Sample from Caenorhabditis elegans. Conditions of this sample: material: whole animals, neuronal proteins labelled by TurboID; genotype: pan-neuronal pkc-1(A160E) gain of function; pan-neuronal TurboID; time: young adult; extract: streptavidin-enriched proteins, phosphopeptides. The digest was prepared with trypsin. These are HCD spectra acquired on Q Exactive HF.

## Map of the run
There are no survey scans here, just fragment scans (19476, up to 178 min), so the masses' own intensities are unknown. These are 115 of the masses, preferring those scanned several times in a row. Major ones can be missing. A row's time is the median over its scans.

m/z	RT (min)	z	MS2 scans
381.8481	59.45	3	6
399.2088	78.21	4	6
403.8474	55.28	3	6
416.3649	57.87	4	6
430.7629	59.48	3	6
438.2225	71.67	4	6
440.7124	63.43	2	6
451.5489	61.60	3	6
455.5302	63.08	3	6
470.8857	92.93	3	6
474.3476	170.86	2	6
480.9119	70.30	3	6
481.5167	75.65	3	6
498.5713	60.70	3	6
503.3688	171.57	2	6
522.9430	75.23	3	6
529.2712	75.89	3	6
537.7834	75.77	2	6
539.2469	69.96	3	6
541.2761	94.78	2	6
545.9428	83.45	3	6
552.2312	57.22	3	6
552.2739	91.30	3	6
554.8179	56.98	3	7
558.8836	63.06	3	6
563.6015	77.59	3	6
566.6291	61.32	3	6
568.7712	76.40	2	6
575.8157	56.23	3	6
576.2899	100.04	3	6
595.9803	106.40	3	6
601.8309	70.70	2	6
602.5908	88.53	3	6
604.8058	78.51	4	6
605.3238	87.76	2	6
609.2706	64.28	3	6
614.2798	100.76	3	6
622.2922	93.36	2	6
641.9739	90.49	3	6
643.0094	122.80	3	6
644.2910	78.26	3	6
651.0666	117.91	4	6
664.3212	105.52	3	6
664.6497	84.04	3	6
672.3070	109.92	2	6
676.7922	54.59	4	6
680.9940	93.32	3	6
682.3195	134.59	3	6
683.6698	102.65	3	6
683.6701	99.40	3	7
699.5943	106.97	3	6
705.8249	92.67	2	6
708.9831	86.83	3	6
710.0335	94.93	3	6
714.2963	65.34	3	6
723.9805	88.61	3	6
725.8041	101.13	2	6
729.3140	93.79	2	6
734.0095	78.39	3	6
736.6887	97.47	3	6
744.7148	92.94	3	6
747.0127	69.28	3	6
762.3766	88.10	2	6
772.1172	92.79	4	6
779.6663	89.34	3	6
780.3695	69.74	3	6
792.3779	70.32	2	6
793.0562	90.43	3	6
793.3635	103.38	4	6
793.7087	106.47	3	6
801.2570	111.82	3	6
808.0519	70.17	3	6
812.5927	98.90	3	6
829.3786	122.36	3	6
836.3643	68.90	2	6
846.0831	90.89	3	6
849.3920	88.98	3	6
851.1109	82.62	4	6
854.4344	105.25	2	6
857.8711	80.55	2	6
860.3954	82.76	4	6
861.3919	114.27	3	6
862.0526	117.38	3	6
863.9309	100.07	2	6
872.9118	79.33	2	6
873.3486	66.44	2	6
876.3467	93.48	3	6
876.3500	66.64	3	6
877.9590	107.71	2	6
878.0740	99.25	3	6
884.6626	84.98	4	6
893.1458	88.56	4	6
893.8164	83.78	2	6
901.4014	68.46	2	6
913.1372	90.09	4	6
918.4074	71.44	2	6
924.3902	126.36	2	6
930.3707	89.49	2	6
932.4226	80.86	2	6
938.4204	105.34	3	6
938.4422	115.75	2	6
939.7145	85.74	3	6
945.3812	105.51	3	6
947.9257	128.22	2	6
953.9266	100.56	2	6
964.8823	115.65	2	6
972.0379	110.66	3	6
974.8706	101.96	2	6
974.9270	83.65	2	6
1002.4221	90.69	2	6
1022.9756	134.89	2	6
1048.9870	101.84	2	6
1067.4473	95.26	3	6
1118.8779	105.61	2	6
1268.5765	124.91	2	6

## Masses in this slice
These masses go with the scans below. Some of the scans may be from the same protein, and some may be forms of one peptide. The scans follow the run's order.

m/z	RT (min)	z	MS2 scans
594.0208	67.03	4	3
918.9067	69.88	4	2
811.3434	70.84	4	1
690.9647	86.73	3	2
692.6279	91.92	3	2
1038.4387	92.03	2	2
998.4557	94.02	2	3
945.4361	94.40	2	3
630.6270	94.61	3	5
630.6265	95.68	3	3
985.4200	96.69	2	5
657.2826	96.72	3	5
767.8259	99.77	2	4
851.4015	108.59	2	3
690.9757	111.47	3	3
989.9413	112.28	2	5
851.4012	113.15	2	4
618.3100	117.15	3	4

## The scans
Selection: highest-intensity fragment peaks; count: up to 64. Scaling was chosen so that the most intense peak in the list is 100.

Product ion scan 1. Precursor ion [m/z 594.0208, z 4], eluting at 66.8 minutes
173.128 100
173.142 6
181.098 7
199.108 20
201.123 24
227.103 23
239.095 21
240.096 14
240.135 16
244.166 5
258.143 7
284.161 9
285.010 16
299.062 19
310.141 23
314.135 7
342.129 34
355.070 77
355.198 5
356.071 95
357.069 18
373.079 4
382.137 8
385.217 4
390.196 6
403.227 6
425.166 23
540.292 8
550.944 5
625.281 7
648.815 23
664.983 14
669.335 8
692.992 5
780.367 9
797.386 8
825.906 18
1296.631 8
What it could be:
- SLT[+79.9663]PEDPEKPTDSVQEHQQK (good, 85%)
- none of these (speculative, 15%)
Protein: AO13 ankyrin (unc-44, Q17343)
What each peak is: 173.13 is a2+; 201.12 is b2+; 258.14 is y2-NH3+; 284.16 is b3-H3PO4+; 314.14 is internal PTD; 342.13 is internal PED; 355.20 is internal PEK; 382.14 is b3+; 385.22 is y3-H2O+; 390.20 is y6-H2O++; 403.23 is y3+; 540.29 is y4+; 550.94 is y14+++; 625.28 is b6-H3PO4+; 648.82 is y11++; 669.34 is y5+; 780.37 is y6-NH3+; 797.39 is y6+; 825.91 is y14++; 1296.63 is y11+

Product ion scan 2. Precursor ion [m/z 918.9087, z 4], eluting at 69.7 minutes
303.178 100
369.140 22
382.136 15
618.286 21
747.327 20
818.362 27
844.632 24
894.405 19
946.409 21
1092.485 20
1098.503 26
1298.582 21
What it could be:
- SLT[+79.9663]PEDPEKPTDSVQEHQQKDQEQAEAEDQR (tentative, 55%)
- S[+79.9663]LTPEDPEKPTDSVQEHQQKDQEQAEAEDQR (speculative, 35%)
- none of these (speculative, 10%)
Positional isomers that this scan does not fully resolve.
Protein: AO13 ankyrin (unc-44, Q17343)
What each peak is (top candidate): 303.18 is y2+; 382.14 is b3+; 618.29 is y5+; 747.33 is y6+; 818.36 is y7+; 894.41 is p-H3PO4++++; 946.41 is y8+; 1098.50 is y18++; 1298.58 is y22++

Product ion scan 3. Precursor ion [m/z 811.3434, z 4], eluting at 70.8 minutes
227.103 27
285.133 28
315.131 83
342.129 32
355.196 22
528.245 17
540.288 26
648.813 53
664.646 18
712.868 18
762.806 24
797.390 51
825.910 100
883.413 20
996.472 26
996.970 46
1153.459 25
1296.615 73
What it could be:
- DAQMSEKS[+79.9663]LT[+79.9663]PEDPEKPTDSVQEHQQK (speculative, 35%)
- DAQMS[+79.9663]EKSLT[+79.9663]PEDPEKPTDSVQEHQQK (speculative, 30%)
- DAQMS[+79.9663]EKS[+79.9663]LTPEDPEKPTDSVQEHQQK (speculative, 20%)
Positional isomers that this scan does not fully resolve.
Protein: AO13 ankyrin (unc-44, Q17343)
What each peak is (top candidate): 227.10 is internal PE; 315.13 is b3+; 342.13 is internal PED; 355.20 is internal PEK; 540.29 is y4+; 648.81 is y11++; 664.65 is y17+++; 712.87 is y12++; 797.39 is y6+; 825.91 is y14++; 883.41 is y15++; 996.47 is y17++; 996.97 is y17++ iso1; 1153.46 is b10-H3PO4+; 1296.62 is y11+

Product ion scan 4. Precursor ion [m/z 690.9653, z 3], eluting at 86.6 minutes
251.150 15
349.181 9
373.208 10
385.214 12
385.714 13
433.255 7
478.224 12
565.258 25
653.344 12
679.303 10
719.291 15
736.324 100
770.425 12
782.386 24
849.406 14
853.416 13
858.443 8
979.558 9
What it could be:
- IHSLAMEASS[+79.9663]DLGNSESSR (tentative, 55%)
- IHSLAMEAS[+79.9663]SDLGNSESSR (tentative, 45%)
Positional isomers that this scan does not fully resolve.
Protein: AO13 ankyrin (unc-44, Q17343)
What each peak is (top candidate): 251.15 is b2+; 349.18 is y3+; 433.26 is b4-H2O+; 478.22 is y4+; 565.26 is y5+; 653.34 is b6+; 679.30 is y6+; 719.29 is y7-NH3+; 736.32 is y7+; 782.39 is b7+; 849.41 is y8+; 853.42 is b8+

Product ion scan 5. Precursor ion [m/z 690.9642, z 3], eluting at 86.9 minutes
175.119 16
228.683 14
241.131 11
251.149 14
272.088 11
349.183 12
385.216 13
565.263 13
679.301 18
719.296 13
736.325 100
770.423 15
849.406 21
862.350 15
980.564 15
What it could be:
- IHS[+79.9663]LAMEASSDLGNSESSR (tentative, 55%)
- IHSLAMEAS[+79.9663]SDLGNSESSR (speculative, 20%)
- IHSLAMEASS[+79.9663]DLGNSESSR (speculative, 15%)
Positional isomers that this scan does not fully resolve.
Protein: AO13 ankyrin (unc-44, Q17343)
What each peak is (top candidate): 175.12 is y1+; 251.15 is b2+; 349.18 is y3+; 565.26 is y5+; 679.30 is y6+; 719.30 is y7-NH3+; 736.33 is y7+; 849.41 is y8+; 862.35 is b7+

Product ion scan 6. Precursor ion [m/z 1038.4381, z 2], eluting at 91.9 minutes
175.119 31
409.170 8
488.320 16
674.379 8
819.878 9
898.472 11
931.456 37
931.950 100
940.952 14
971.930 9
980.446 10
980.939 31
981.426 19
What it could be:
- QLS[+79.9663]DLSSS[+79.9663]AESHADTVIR (speculative, 10%)
- QLSDLSS[+79.9663]S[+79.9663]AESHADTVIR (speculative, 10%)
- QLSDLS[+79.9663]SS[+79.9663]AESHADTVIR (speculative, 10%)
- QLSDLS[+79.9663]S[+79.9663]SAESHADTVIR (speculative, 10%)
- none of these (tentative, 60%)
Positional isomers that this scan does not fully resolve.
Protein: AO13 ankyrin (unc-44, Q17343), if the peptide is right
What each peak is (top candidate): 175.12 is y1+; 488.32 is y4+; 674.38 is y6+; 898.47 is y8+

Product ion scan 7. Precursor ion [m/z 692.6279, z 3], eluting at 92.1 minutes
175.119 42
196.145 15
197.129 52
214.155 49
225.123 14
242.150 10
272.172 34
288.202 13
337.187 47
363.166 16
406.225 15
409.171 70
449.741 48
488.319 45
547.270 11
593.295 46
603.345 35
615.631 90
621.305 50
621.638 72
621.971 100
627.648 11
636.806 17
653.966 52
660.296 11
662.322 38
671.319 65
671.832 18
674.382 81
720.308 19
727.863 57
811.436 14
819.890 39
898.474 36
What it could be:
- QLS[+79.9663]DLS[+79.9663]SSAESHADTVIR (good, 90%)
- QLS[+79.9663]DLSS[+79.9663]SAESHADTVIR (speculative, 5%)
Positional isomers that this scan does not fully resolve.
Protein: AO13 ankyrin (unc-44, Q17343)
What each peak is (top candidate): 175.12 is y1+; 214.16 is a2+; 225.12 is b2-NH3+; 242.15 is b2+; 288.20 is y2+; 406.23 is y7++; 449.74 is y8++; 488.32 is y4+; 593.30 is y11++; 603.35 is y5+; 636.81 is y12++; 671.32 is y13-H3PO4++; 674.38 is y6+; 720.31 is y13++; 727.86 is y14-H3PO4++; 811.44 is y7+; 898.47 is y8+

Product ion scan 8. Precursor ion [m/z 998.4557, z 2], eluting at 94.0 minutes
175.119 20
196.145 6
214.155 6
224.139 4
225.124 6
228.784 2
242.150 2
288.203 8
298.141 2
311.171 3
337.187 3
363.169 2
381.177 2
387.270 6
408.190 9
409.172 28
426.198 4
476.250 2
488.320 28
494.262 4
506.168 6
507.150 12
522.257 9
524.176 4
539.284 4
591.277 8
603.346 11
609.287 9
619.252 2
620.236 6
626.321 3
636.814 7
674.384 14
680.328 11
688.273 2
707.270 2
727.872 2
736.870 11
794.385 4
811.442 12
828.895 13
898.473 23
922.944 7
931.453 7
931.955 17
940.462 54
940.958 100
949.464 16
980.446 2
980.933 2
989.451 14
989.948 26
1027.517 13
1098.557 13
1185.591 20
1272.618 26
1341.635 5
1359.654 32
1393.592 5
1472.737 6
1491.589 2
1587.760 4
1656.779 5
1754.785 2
Against scan 7, this peptide measures about 79.97 Da lighter. The peaks in common include that scan's y1+, y2+, y4+, y5+, y6+, y7+, y8+ and y12++. Moved by the same mass, divided by the ion's charge: that scan's y13++ to 680.33.
What it could be:
- QLS[+79.9663]DLSSSAESHADTVIR (firm, 99%)
Protein: AO13 ankyrin (unc-44, Q17343)
What each peak is: 175.12 is y1+; 214.16 is a2+; 224.14 is b2-H2O+; 225.12 is b2-NH3+; 242.15 is b2+; 288.20 is y2+; 311.17 is b3-H3PO4+; 387.27 is y3+; 426.20 is b4-H3PO4+; 488.32 is y4+; 506.17 is b4-H2O+; 507.15 is b4-NH3+; 524.18 is b4+; 539.28 is b5-H3PO4+; 603.35 is y5+; 619.25 is b5-H2O+; 620.24 is b5-NH3+; 626.32 is b6-H3PO4+; 636.81 is y12++; 674.38 is y6+; 680.33 is y13++; 707.27 is b6-NH3+; 727.87 is y14-H2O++; 736.87 is y14++; 794.39 is y15++; 811.44 is y7+; 828.90 is y16-H3PO4++; 898.47 is y8+; 949.46 is p-H3PO4++; 989.45 is p-H2O++; 989.95 is p-NH3++; 1027.52 is y9+; 1098.56 is y10+; 1185.59 is y11+; 1272.62 is y12+; 1341.64 is y13-H2O+; 1359.65 is y13+; 1472.74 is y14+; 1587.76 is y15+; 1656.78 is y16-H3PO4+

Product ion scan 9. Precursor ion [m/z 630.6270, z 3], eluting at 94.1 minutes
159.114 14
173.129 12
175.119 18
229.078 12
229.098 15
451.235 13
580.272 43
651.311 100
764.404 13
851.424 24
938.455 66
What it could be:
- LNKS[+79.9663]GEGSVSSLAEFER (tentative, 50%)
- LNKSGEGS[+79.9663]VSSLAEFER (speculative, 35%)
Positional isomers that this scan does not fully resolve.
Protein: AO13 ankyrin (unc-44, Q17343)
What each peak is (top candidate): 175.12 is y1+; 451.24 is y3+; 580.27 is y4+; 651.31 is y5+; 764.40 is y6+; 851.42 is y7+; 938.46 is y8+

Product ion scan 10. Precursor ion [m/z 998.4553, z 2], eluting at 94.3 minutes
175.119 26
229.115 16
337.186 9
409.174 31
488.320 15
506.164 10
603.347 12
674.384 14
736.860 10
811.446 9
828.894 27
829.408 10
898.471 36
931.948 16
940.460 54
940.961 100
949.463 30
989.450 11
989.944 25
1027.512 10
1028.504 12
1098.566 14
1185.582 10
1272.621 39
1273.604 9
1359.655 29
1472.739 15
The same precursor as scan 8 and at about the same time. The peaks in common include that scan's y7+, y8+, y9+, y10+, y11+, y12+, y13+ and y14+.
What it could be:
- QLS[+79.9663]DLSSSAESHADTVIR (firm, 99%)
Protein: AO13 ankyrin (unc-44, Q17343)
What each peak is: 175.12 is y1+; 488.32 is y4+; 506.16 is b4-H2O+; 603.35 is y5+; 674.38 is y6+; 811.45 is y7+; 828.89 is y16-H3PO4++; 898.47 is y8+; 949.46 is p-H3PO4++; 989.45 is p-H2O++; 989.94 is p-NH3++; 1027.51 is y9+; 1098.57 is y10+; 1185.58 is y11+; 1272.62 is y12+; 1359.66 is y13+; 1472.74 is y14+

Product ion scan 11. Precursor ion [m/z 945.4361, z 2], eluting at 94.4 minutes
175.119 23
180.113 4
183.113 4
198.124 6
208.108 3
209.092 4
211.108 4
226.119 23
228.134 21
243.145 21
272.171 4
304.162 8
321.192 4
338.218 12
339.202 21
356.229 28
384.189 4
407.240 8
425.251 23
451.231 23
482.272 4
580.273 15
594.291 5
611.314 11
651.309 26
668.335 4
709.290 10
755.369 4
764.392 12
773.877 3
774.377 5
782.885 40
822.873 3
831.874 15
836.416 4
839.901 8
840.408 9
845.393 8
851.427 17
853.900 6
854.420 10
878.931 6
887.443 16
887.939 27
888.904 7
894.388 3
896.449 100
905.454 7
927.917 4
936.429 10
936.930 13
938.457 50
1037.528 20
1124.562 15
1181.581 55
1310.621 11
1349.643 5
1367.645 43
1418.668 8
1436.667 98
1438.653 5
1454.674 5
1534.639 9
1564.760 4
What it could be:
- LNKS[+79.9663]GEGSVSSLAEFER (firm, 99%)
Protein: AO13 ankyrin (unc-44, Q17343)
What each peak is: 175.12 is y1+; 211.11 is b2-NH3+; 228.13 is b2+; 243.15 is internal NK; 304.16 is y2+; 338.22 is b3-H2O+; 339.20 is b3-NH3+; 356.23 is b3+; 425.25 is b4-H3PO4+; 451.23 is y3+; 482.27 is b5-H3PO4+; 580.27 is y4+; 611.31 is b6-H3PO4+; 651.31 is y5+; 668.34 is b7-H3PO4+; 709.29 is b6+; 755.37 is b8-H3PO4+; 764.39 is y6+; 782.89 is y15-H3PO4++; 822.87 is y15-H2O++; 831.87 is y15++; 839.90 is y16-H3PO4++; 840.41 is y16-H3PO4++ iso1; 851.43 is y7+; 896.45 is p-H3PO4++; 936.43 is p-H2O++; 936.93 is p-NH3++; 938.46 is y8+; 1037.53 is y9+; 1124.56 is y10+; 1181.58 is y11+; 1349.64 is y13-H2O+; 1367.65 is y13+; 1436.67 is y14-H3PO4+; 1534.64 is y14+; 1564.76 is y15-H3PO4+

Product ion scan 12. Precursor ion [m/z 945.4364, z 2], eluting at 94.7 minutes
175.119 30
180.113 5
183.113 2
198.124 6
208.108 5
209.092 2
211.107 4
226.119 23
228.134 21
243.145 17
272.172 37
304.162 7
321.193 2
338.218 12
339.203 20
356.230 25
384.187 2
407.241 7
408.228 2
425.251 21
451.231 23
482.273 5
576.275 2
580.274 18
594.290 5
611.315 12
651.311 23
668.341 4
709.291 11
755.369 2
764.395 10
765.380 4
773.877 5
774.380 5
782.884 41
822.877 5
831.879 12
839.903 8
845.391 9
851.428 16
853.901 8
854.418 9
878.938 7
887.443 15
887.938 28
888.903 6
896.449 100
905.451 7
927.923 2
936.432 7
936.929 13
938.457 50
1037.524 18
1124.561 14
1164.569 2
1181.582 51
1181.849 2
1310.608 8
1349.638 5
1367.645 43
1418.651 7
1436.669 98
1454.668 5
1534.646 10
The same precursor as scan 11 and at about the same time. The peaks in common include scan 11's y7+, y8+, y9+, y10+, y11+, y13+, y14+ and y15++.
What it could be:
- LNKS[+79.9663]GEGSVSSLAEFER (firm, 99%)
Protein: AO13 ankyrin (unc-44, Q17343)
What each peak is: 175.12 is y1+; 211.11 is b2-NH3+; 228.13 is b2+; 243.15 is internal NK; 304.16 is y2+; 338.22 is b3-H2O+; 339.20 is b3-NH3+; 356.23 is b3+; 425.25 is b4-H3PO4+; 451.23 is y3+; 482.27 is b5-H3PO4+; 580.27 is y4+; 611.32 is b6-H3PO4+; 651.31 is y5+; 668.34 is b7-H3PO4+; 709.29 is b6+; 755.37 is b8-H3PO4+; 764.40 is y6+; 782.88 is y15-H3PO4++; 831.88 is y15++; 839.90 is y16-H3PO4++; 851.43 is y7+; 888.90 is y16++; 896.45 is p-H3PO4++; 936.43 is p-H2O++; 936.93 is p-NH3++; 938.46 is y8+; 1037.52 is y9+; 1124.56 is y10+; 1181.58 is y11+; 1310.61 is b13+; 1349.64 is y13-H2O+; 1367.65 is y13+; 1436.67 is y14-H3PO4+; 1534.65 is y14+

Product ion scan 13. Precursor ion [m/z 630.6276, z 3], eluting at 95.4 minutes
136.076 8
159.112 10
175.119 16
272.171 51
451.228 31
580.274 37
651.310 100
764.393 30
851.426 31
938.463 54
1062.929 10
Same neutral mass as scan 12, at another charge. The peaks in common include that scan's y1+, y3+, y4+, y5+, y6+, y7+ and y8+.
What it could be:
- LNKS[+79.9663]GEGSVSSLAEFER (tentative, 50%)
- LNKSGEGS[+79.9663]VSSLAEFER (speculative, 35%)
Positional isomers that this scan does not fully resolve.
Protein: AO13 ankyrin (unc-44, Q17343)
What each peak is (top candidate): 175.12 is y1+; 451.23 is y3+; 580.27 is y4+; 651.31 is y5+; 764.39 is y6+; 851.43 is y7+; 938.46 is y8+

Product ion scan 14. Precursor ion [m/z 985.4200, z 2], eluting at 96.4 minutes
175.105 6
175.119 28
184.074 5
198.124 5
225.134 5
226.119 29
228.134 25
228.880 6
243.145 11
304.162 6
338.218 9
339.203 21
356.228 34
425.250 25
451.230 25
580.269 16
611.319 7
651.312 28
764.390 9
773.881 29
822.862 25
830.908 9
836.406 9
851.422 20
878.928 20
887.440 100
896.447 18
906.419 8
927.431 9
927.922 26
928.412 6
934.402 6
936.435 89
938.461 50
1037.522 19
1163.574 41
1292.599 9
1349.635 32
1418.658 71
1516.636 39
Relative to scan 12, this peptide measures about 79.97 Da heavier. The peaks in common include scan 12's y2+, y3+, y4+, y5+, y6+, y7+, y8+ and y9+.
What it could be:
- LNKS[+79.9663]GEGS[+79.9663]VSSLAEFER (firm, 99%)
Protein: AO13 ankyrin (unc-44, Q17343)
What each peak is: 175.12 is y1+; 228.13 is b2+; 243.15 is internal NK; 304.16 is y2+; 338.22 is b3-H2O+; 339.20 is b3-NH3+; 356.23 is b3+; 425.25 is b4-H3PO4+; 451.23 is y3+; 580.27 is y4+; 611.32 is b6-H3PO4+; 651.31 is y5+; 764.39 is y6+; 822.86 is y15-H3PO4++; 851.42 is y7+; 934.40 is b9-H3PO4+; 936.44 is p-H3PO4++; 938.46 is y8+; 1037.52 is y9+; 1163.57 is y11-H3PO4+; 1292.60 is b13-H3PO4+; 1349.64 is y13-H3PO4+; 1516.64 is y14-H3PO4+

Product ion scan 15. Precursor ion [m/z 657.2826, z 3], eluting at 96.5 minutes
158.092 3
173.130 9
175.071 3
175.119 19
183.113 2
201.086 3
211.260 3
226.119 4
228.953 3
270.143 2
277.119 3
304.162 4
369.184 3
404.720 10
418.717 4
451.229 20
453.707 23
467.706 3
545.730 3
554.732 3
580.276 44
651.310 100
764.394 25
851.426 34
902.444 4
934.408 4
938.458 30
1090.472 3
Same neutral mass as scan 14, in a different charge state and at about the same time. Recurring here: scan 14's y1+, y2+, y3+, y4+, y5+, y6+, y7+ and y8+.
What it could be:
- LNKS[+79.9663]GEGS[+79.9663]VSSLAEFER (firm, 99%)
Protein: AO13 ankyrin (unc-44, Q17343)
What each peak is: 158.09 is y1-NH3+; 175.07 is internal SS; 175.12 is y1+; 201.09 is internal AE; 226.12 is y3++; 277.12 is internal EF; 304.16 is y2+; 451.23 is y3+; 467.71 is b9-H3PO4++; 554.73 is b11-H3PO4++; 580.28 is y4+; 651.31 is y5+; 764.39 is y6+; 851.43 is y7+; 934.41 is b9-H3PO4+; 938.46 is y8+

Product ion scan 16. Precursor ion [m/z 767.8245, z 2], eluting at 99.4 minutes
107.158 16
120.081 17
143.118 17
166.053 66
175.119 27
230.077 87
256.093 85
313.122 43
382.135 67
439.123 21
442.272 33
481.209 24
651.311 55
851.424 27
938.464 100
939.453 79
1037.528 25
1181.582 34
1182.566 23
Against scan 11, the neutral mass is about 355.22 Da lighter. Recurring here: that scan's y1+, y5+, y7+, y8+, y9+ and y11+.
What it could be:
- S[+79.9663]GEGSVSSLAEFER (good, 90%)
Protein: AO13 ankyrin (unc-44, Q17343)
What each peak is: 120.08 is imm F; 175.12 is y1+; 256.09 is b3-H3PO4+; 651.31 is y5+; 851.42 is y7+; 938.46 is y8+; 1037.53 is y9+; 1181.58 is y11+

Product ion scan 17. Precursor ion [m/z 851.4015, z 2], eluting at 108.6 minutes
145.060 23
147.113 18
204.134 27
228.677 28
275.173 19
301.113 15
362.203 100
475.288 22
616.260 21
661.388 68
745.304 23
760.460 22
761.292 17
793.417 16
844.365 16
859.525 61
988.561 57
What it could be:
- SGS[+79.9663]SDSLEVVSVISAGK (speculative, 35%)
- SGSS[+79.9663]DSLEVVSVISAGK (speculative, 35%)
- SGSSDS[+79.9663]LEVVSVISAGK (speculative, 15%)
- S[+79.9663]GSSDSLEVVSVISAGK (speculative, 10%)
Positional isomers that this scan does not fully resolve.
Protein: AO13 ankyrin (unc-44, Q17343)
What each peak is (top candidate): 145.06 is b2+; 147.11 is y1+; 204.13 is y2+; 275.17 is y3+; 301.11 is b4-H3PO4+; 362.20 is y4+; 475.29 is y5+; 616.26 is b7-H3PO4+; 661.39 is y7+; 745.30 is b8-H3PO4+; 760.46 is y8+; 844.37 is b9-H3PO4+; 859.53 is y9+; 988.56 is y10+

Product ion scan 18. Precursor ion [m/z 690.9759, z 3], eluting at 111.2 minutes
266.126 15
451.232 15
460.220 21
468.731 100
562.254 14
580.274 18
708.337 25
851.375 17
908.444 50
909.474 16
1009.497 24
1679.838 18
What it could be:
- HQS[+79.9663]SDNLSLTSLQEFER (tentative, 40%)
- HQSS[+79.9663]DNLSLTSLQEFER (speculative, 35%)
- HQSSDNLS[+79.9663]LTSLQEFER (speculative, 15%)
Positional isomers that this scan does not fully resolve.
Protein: AO13 ankyrin (unc-44, Q17343)
What each peak is (top candidate): 266.13 is b2+; 451.23 is y3+; 580.27 is y4+; 708.34 is y5+; 851.38 is b8-H3PO4+; 908.44 is y7+; 1009.50 is y8+

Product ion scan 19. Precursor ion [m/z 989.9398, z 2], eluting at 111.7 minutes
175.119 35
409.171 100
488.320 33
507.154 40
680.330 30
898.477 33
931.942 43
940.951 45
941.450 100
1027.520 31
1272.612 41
Relative to scan 10, this peptide measures about 17.03 Da lighter. Recurring here: that scan's y1+, y4+, y8+, y9+ and y12+.
What it could be:
- [-17.0265]-QLS[+79.9663]DLSSSAESHADTVIR (fair, 80%)
- [-17.0265]-QLSDLS[+79.9663]SSAESHADTVIR (speculative, 5%)
Positional isomers that this scan does not fully resolve.
Protein: AO13 ankyrin (unc-44, Q17343)
What each peak is (top candidate): 175.12 is y1+; 409.17 is b4-H3PO4+; 488.32 is y4+; 507.15 is b4+; 680.33 is y13++; 898.48 is y8+; 940.95 is p-H3PO4++; 941.45 is p-H3PO4++ iso1; 1027.52 is y9+; 1272.61 is y12+

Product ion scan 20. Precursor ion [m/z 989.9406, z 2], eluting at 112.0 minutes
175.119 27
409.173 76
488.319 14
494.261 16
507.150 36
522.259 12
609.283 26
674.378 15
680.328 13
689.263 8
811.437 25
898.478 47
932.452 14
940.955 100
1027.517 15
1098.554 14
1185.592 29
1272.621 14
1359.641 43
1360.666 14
Against scan 10, the neutral mass is about 17.03 Da lighter. The peaks in common include that scan's y6+, y7+, y8+, y9+, y10+, y11+, y12+ and y13+.
What it could be:
- [-17.0265]-QLS[+79.9663]DLSSSAESHADTVIR (firm, 99%)
Protein: AO13 ankyrin (unc-44, Q17343)
What each peak is: 175.12 is y1+; 409.17 is b4-H3PO4+; 488.32 is y4+; 507.15 is b4+; 522.26 is b5-H3PO4+; 609.28 is b6-H3PO4+; 674.38 is y6+; 680.33 is y13++; 811.44 is y7+; 898.48 is y8+; 940.96 is p-H3PO4++; 1027.52 is y9+; 1098.55 is y10+; 1185.59 is y11+; 1272.62 is y12+; 1359.64 is y13+

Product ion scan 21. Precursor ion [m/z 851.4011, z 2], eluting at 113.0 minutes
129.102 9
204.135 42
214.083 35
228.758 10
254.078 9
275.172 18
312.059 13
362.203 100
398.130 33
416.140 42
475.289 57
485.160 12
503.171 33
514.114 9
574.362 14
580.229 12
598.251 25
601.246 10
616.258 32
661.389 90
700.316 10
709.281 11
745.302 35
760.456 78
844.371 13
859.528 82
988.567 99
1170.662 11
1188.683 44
What it could be:
- SGS[+79.9663]SDSLEVVSVISAGK (fair, 70%)
- S[+79.9663]GSSDSLEVVSVISAGK (speculative, 25%)
Positional isomers that this scan does not fully resolve.
Protein: AO13 ankyrin (unc-44, Q17343)
What each peak is (top candidate): 129.10 is y1-H2O+; 204.14 is y2+; 214.08 is b3-H3PO4+; 275.17 is y3+; 312.06 is b3+; 362.20 is y4+; 416.14 is b5-H3PO4+; 475.29 is y5+; 503.17 is b6-H3PO4+; 514.11 is b5+; 574.36 is y6+; 616.26 is b7-H3PO4+; 661.39 is y7+; 745.30 is b8-H3PO4+; 760.46 is y8+; 844.37 is b9-H3PO4+; 859.53 is y9+; 988.57 is y10+; 1188.68 is y12+

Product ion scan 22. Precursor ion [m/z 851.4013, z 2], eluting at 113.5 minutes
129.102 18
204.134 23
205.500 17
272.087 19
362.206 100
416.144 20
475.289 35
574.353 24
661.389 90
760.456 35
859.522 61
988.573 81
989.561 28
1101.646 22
What it could be:
- SGSS[+79.9663]DSLEVVSVISAGK (tentative, 55%)
- SGS[+79.9663]SDSLEVVSVISAGK (speculative, 30%)
- S[+79.9663]GSSDSLEVVSVISAGK (speculative, 10%)
Positional isomers that this scan does not fully resolve.
Protein: AO13 ankyrin (unc-44, Q17343)
What each peak is (top candidate): 129.10 is y1-H2O+; 204.13 is y2+; 362.21 is y4+; 416.14 is b5-H3PO4+; 475.29 is y5+; 574.35 is y6+; 661.39 is y7+; 760.46 is y8+; 859.52 is y9+; 988.57 is y10+; 1101.65 is y11+

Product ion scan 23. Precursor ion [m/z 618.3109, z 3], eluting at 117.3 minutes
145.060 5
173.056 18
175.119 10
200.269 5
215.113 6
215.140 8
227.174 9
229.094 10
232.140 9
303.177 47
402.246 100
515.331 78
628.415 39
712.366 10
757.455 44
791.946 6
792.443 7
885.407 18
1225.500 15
What it could be:
- GDGSLTRS[+79.9663]EIELLVAGR (tentative, 50%)
- GDGSLT[+79.9663]RSEIELLVAGR (speculative, 30%)
- GDGS[+79.9663]LTRSEIELLVAGR (speculative, 15%)
Positional isomers that this scan does not fully resolve.
Protein: AO13 ankyrin (unc-44, Q17343)
What each peak is (top candidate): 145.06 is a2+; 173.06 is b2+; 175.12 is y1+; 215.11 is y2-NH3+; 215.14 is internal LT; 227.17 is internal LL; 232.14 is y2+; 303.18 is y3+; 402.25 is y4+; 515.33 is y5+; 628.42 is y6+; 712.37 is y12++; 757.46 is y7+; 791.95 is y15-H3PO4++; 792.44 is y15-H3PO4++ iso1; 885.41 is b9-H3PO4+; 1225.50 is b11+

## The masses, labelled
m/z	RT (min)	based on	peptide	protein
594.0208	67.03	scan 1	SLT[+79.9663]PEDPEKPTDSVQEHQQK	unc-44
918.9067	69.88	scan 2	SLT[+79.9663]PEDPEKPTDSVQEHQQKDQEQAEAEDQR (site uncertain)	unc-44
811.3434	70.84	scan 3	DAQMSEKS[+79.9663]LT[+79.9663]PEDPEKPTDSVQEHQQK (site uncertain)	unc-44
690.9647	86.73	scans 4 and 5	IHS[+79.9663]LAMEASSDLGNSESSR (site uncertain)	unc-44
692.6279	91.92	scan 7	QLS[+79.9663]DLS[+79.9663]SSAESHADTVIR (site uncertain)	unc-44
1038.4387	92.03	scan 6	QLS[+79.9663]DLSSS[+79.9663]AESHADTVIR (only a guess)	unc-44, if the peptide is right
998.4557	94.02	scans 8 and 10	QLS[+79.9663]DLSSSAESHADTVIR	unc-44
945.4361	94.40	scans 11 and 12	LNKS[+79.9663]GEGSVSSLAEFER	unc-44
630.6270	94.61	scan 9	LNKS[+79.9663]GEGSVSSLAEFER (site uncertain)	unc-44
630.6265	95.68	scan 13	LNKS[+79.9663]GEGSVSSLAEFER (site uncertain)	unc-44
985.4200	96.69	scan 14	LNKS[+79.9663]GEGS[+79.9663]VSSLAEFER	unc-44
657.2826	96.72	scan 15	LNKS[+79.9663]GEGS[+79.9663]VSSLAEFER	unc-44
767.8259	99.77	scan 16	S[+79.9663]GEGSVSSLAEFER	unc-44
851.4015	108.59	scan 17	SGS[+79.9663]SDSLEVVSVISAGK (site uncertain)	unc-44
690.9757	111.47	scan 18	HQS[+79.9663]SDNLSLTSLQEFER (site uncertain)	unc-44
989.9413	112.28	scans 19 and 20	[-17.0265]-QLS[+79.9663]DLSSSAESHADTVIR	unc-44
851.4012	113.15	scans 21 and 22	SGS[+79.9663]SDSLEVVSVISAGK (site uncertain)	unc-44
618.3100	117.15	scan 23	GDGSLTRS[+79.9663]EIELLVAGR (site uncertain)	unc-44

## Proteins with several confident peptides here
- Scans 1, 2, 3, 4, 5, 7, 8, 9, 10, 11, 12, 13, 14, 15, 16, 17, 18, 19, 20, 21, 22 and 23: 10 peptides of AO13 ankyrin (unc-44, Q17343). These scans cover residues 6504-6522, 6526-6543, 6549-6603, 6668-6684 and 6693-6726 of its 6994 residues. Scan 6 may belong here too.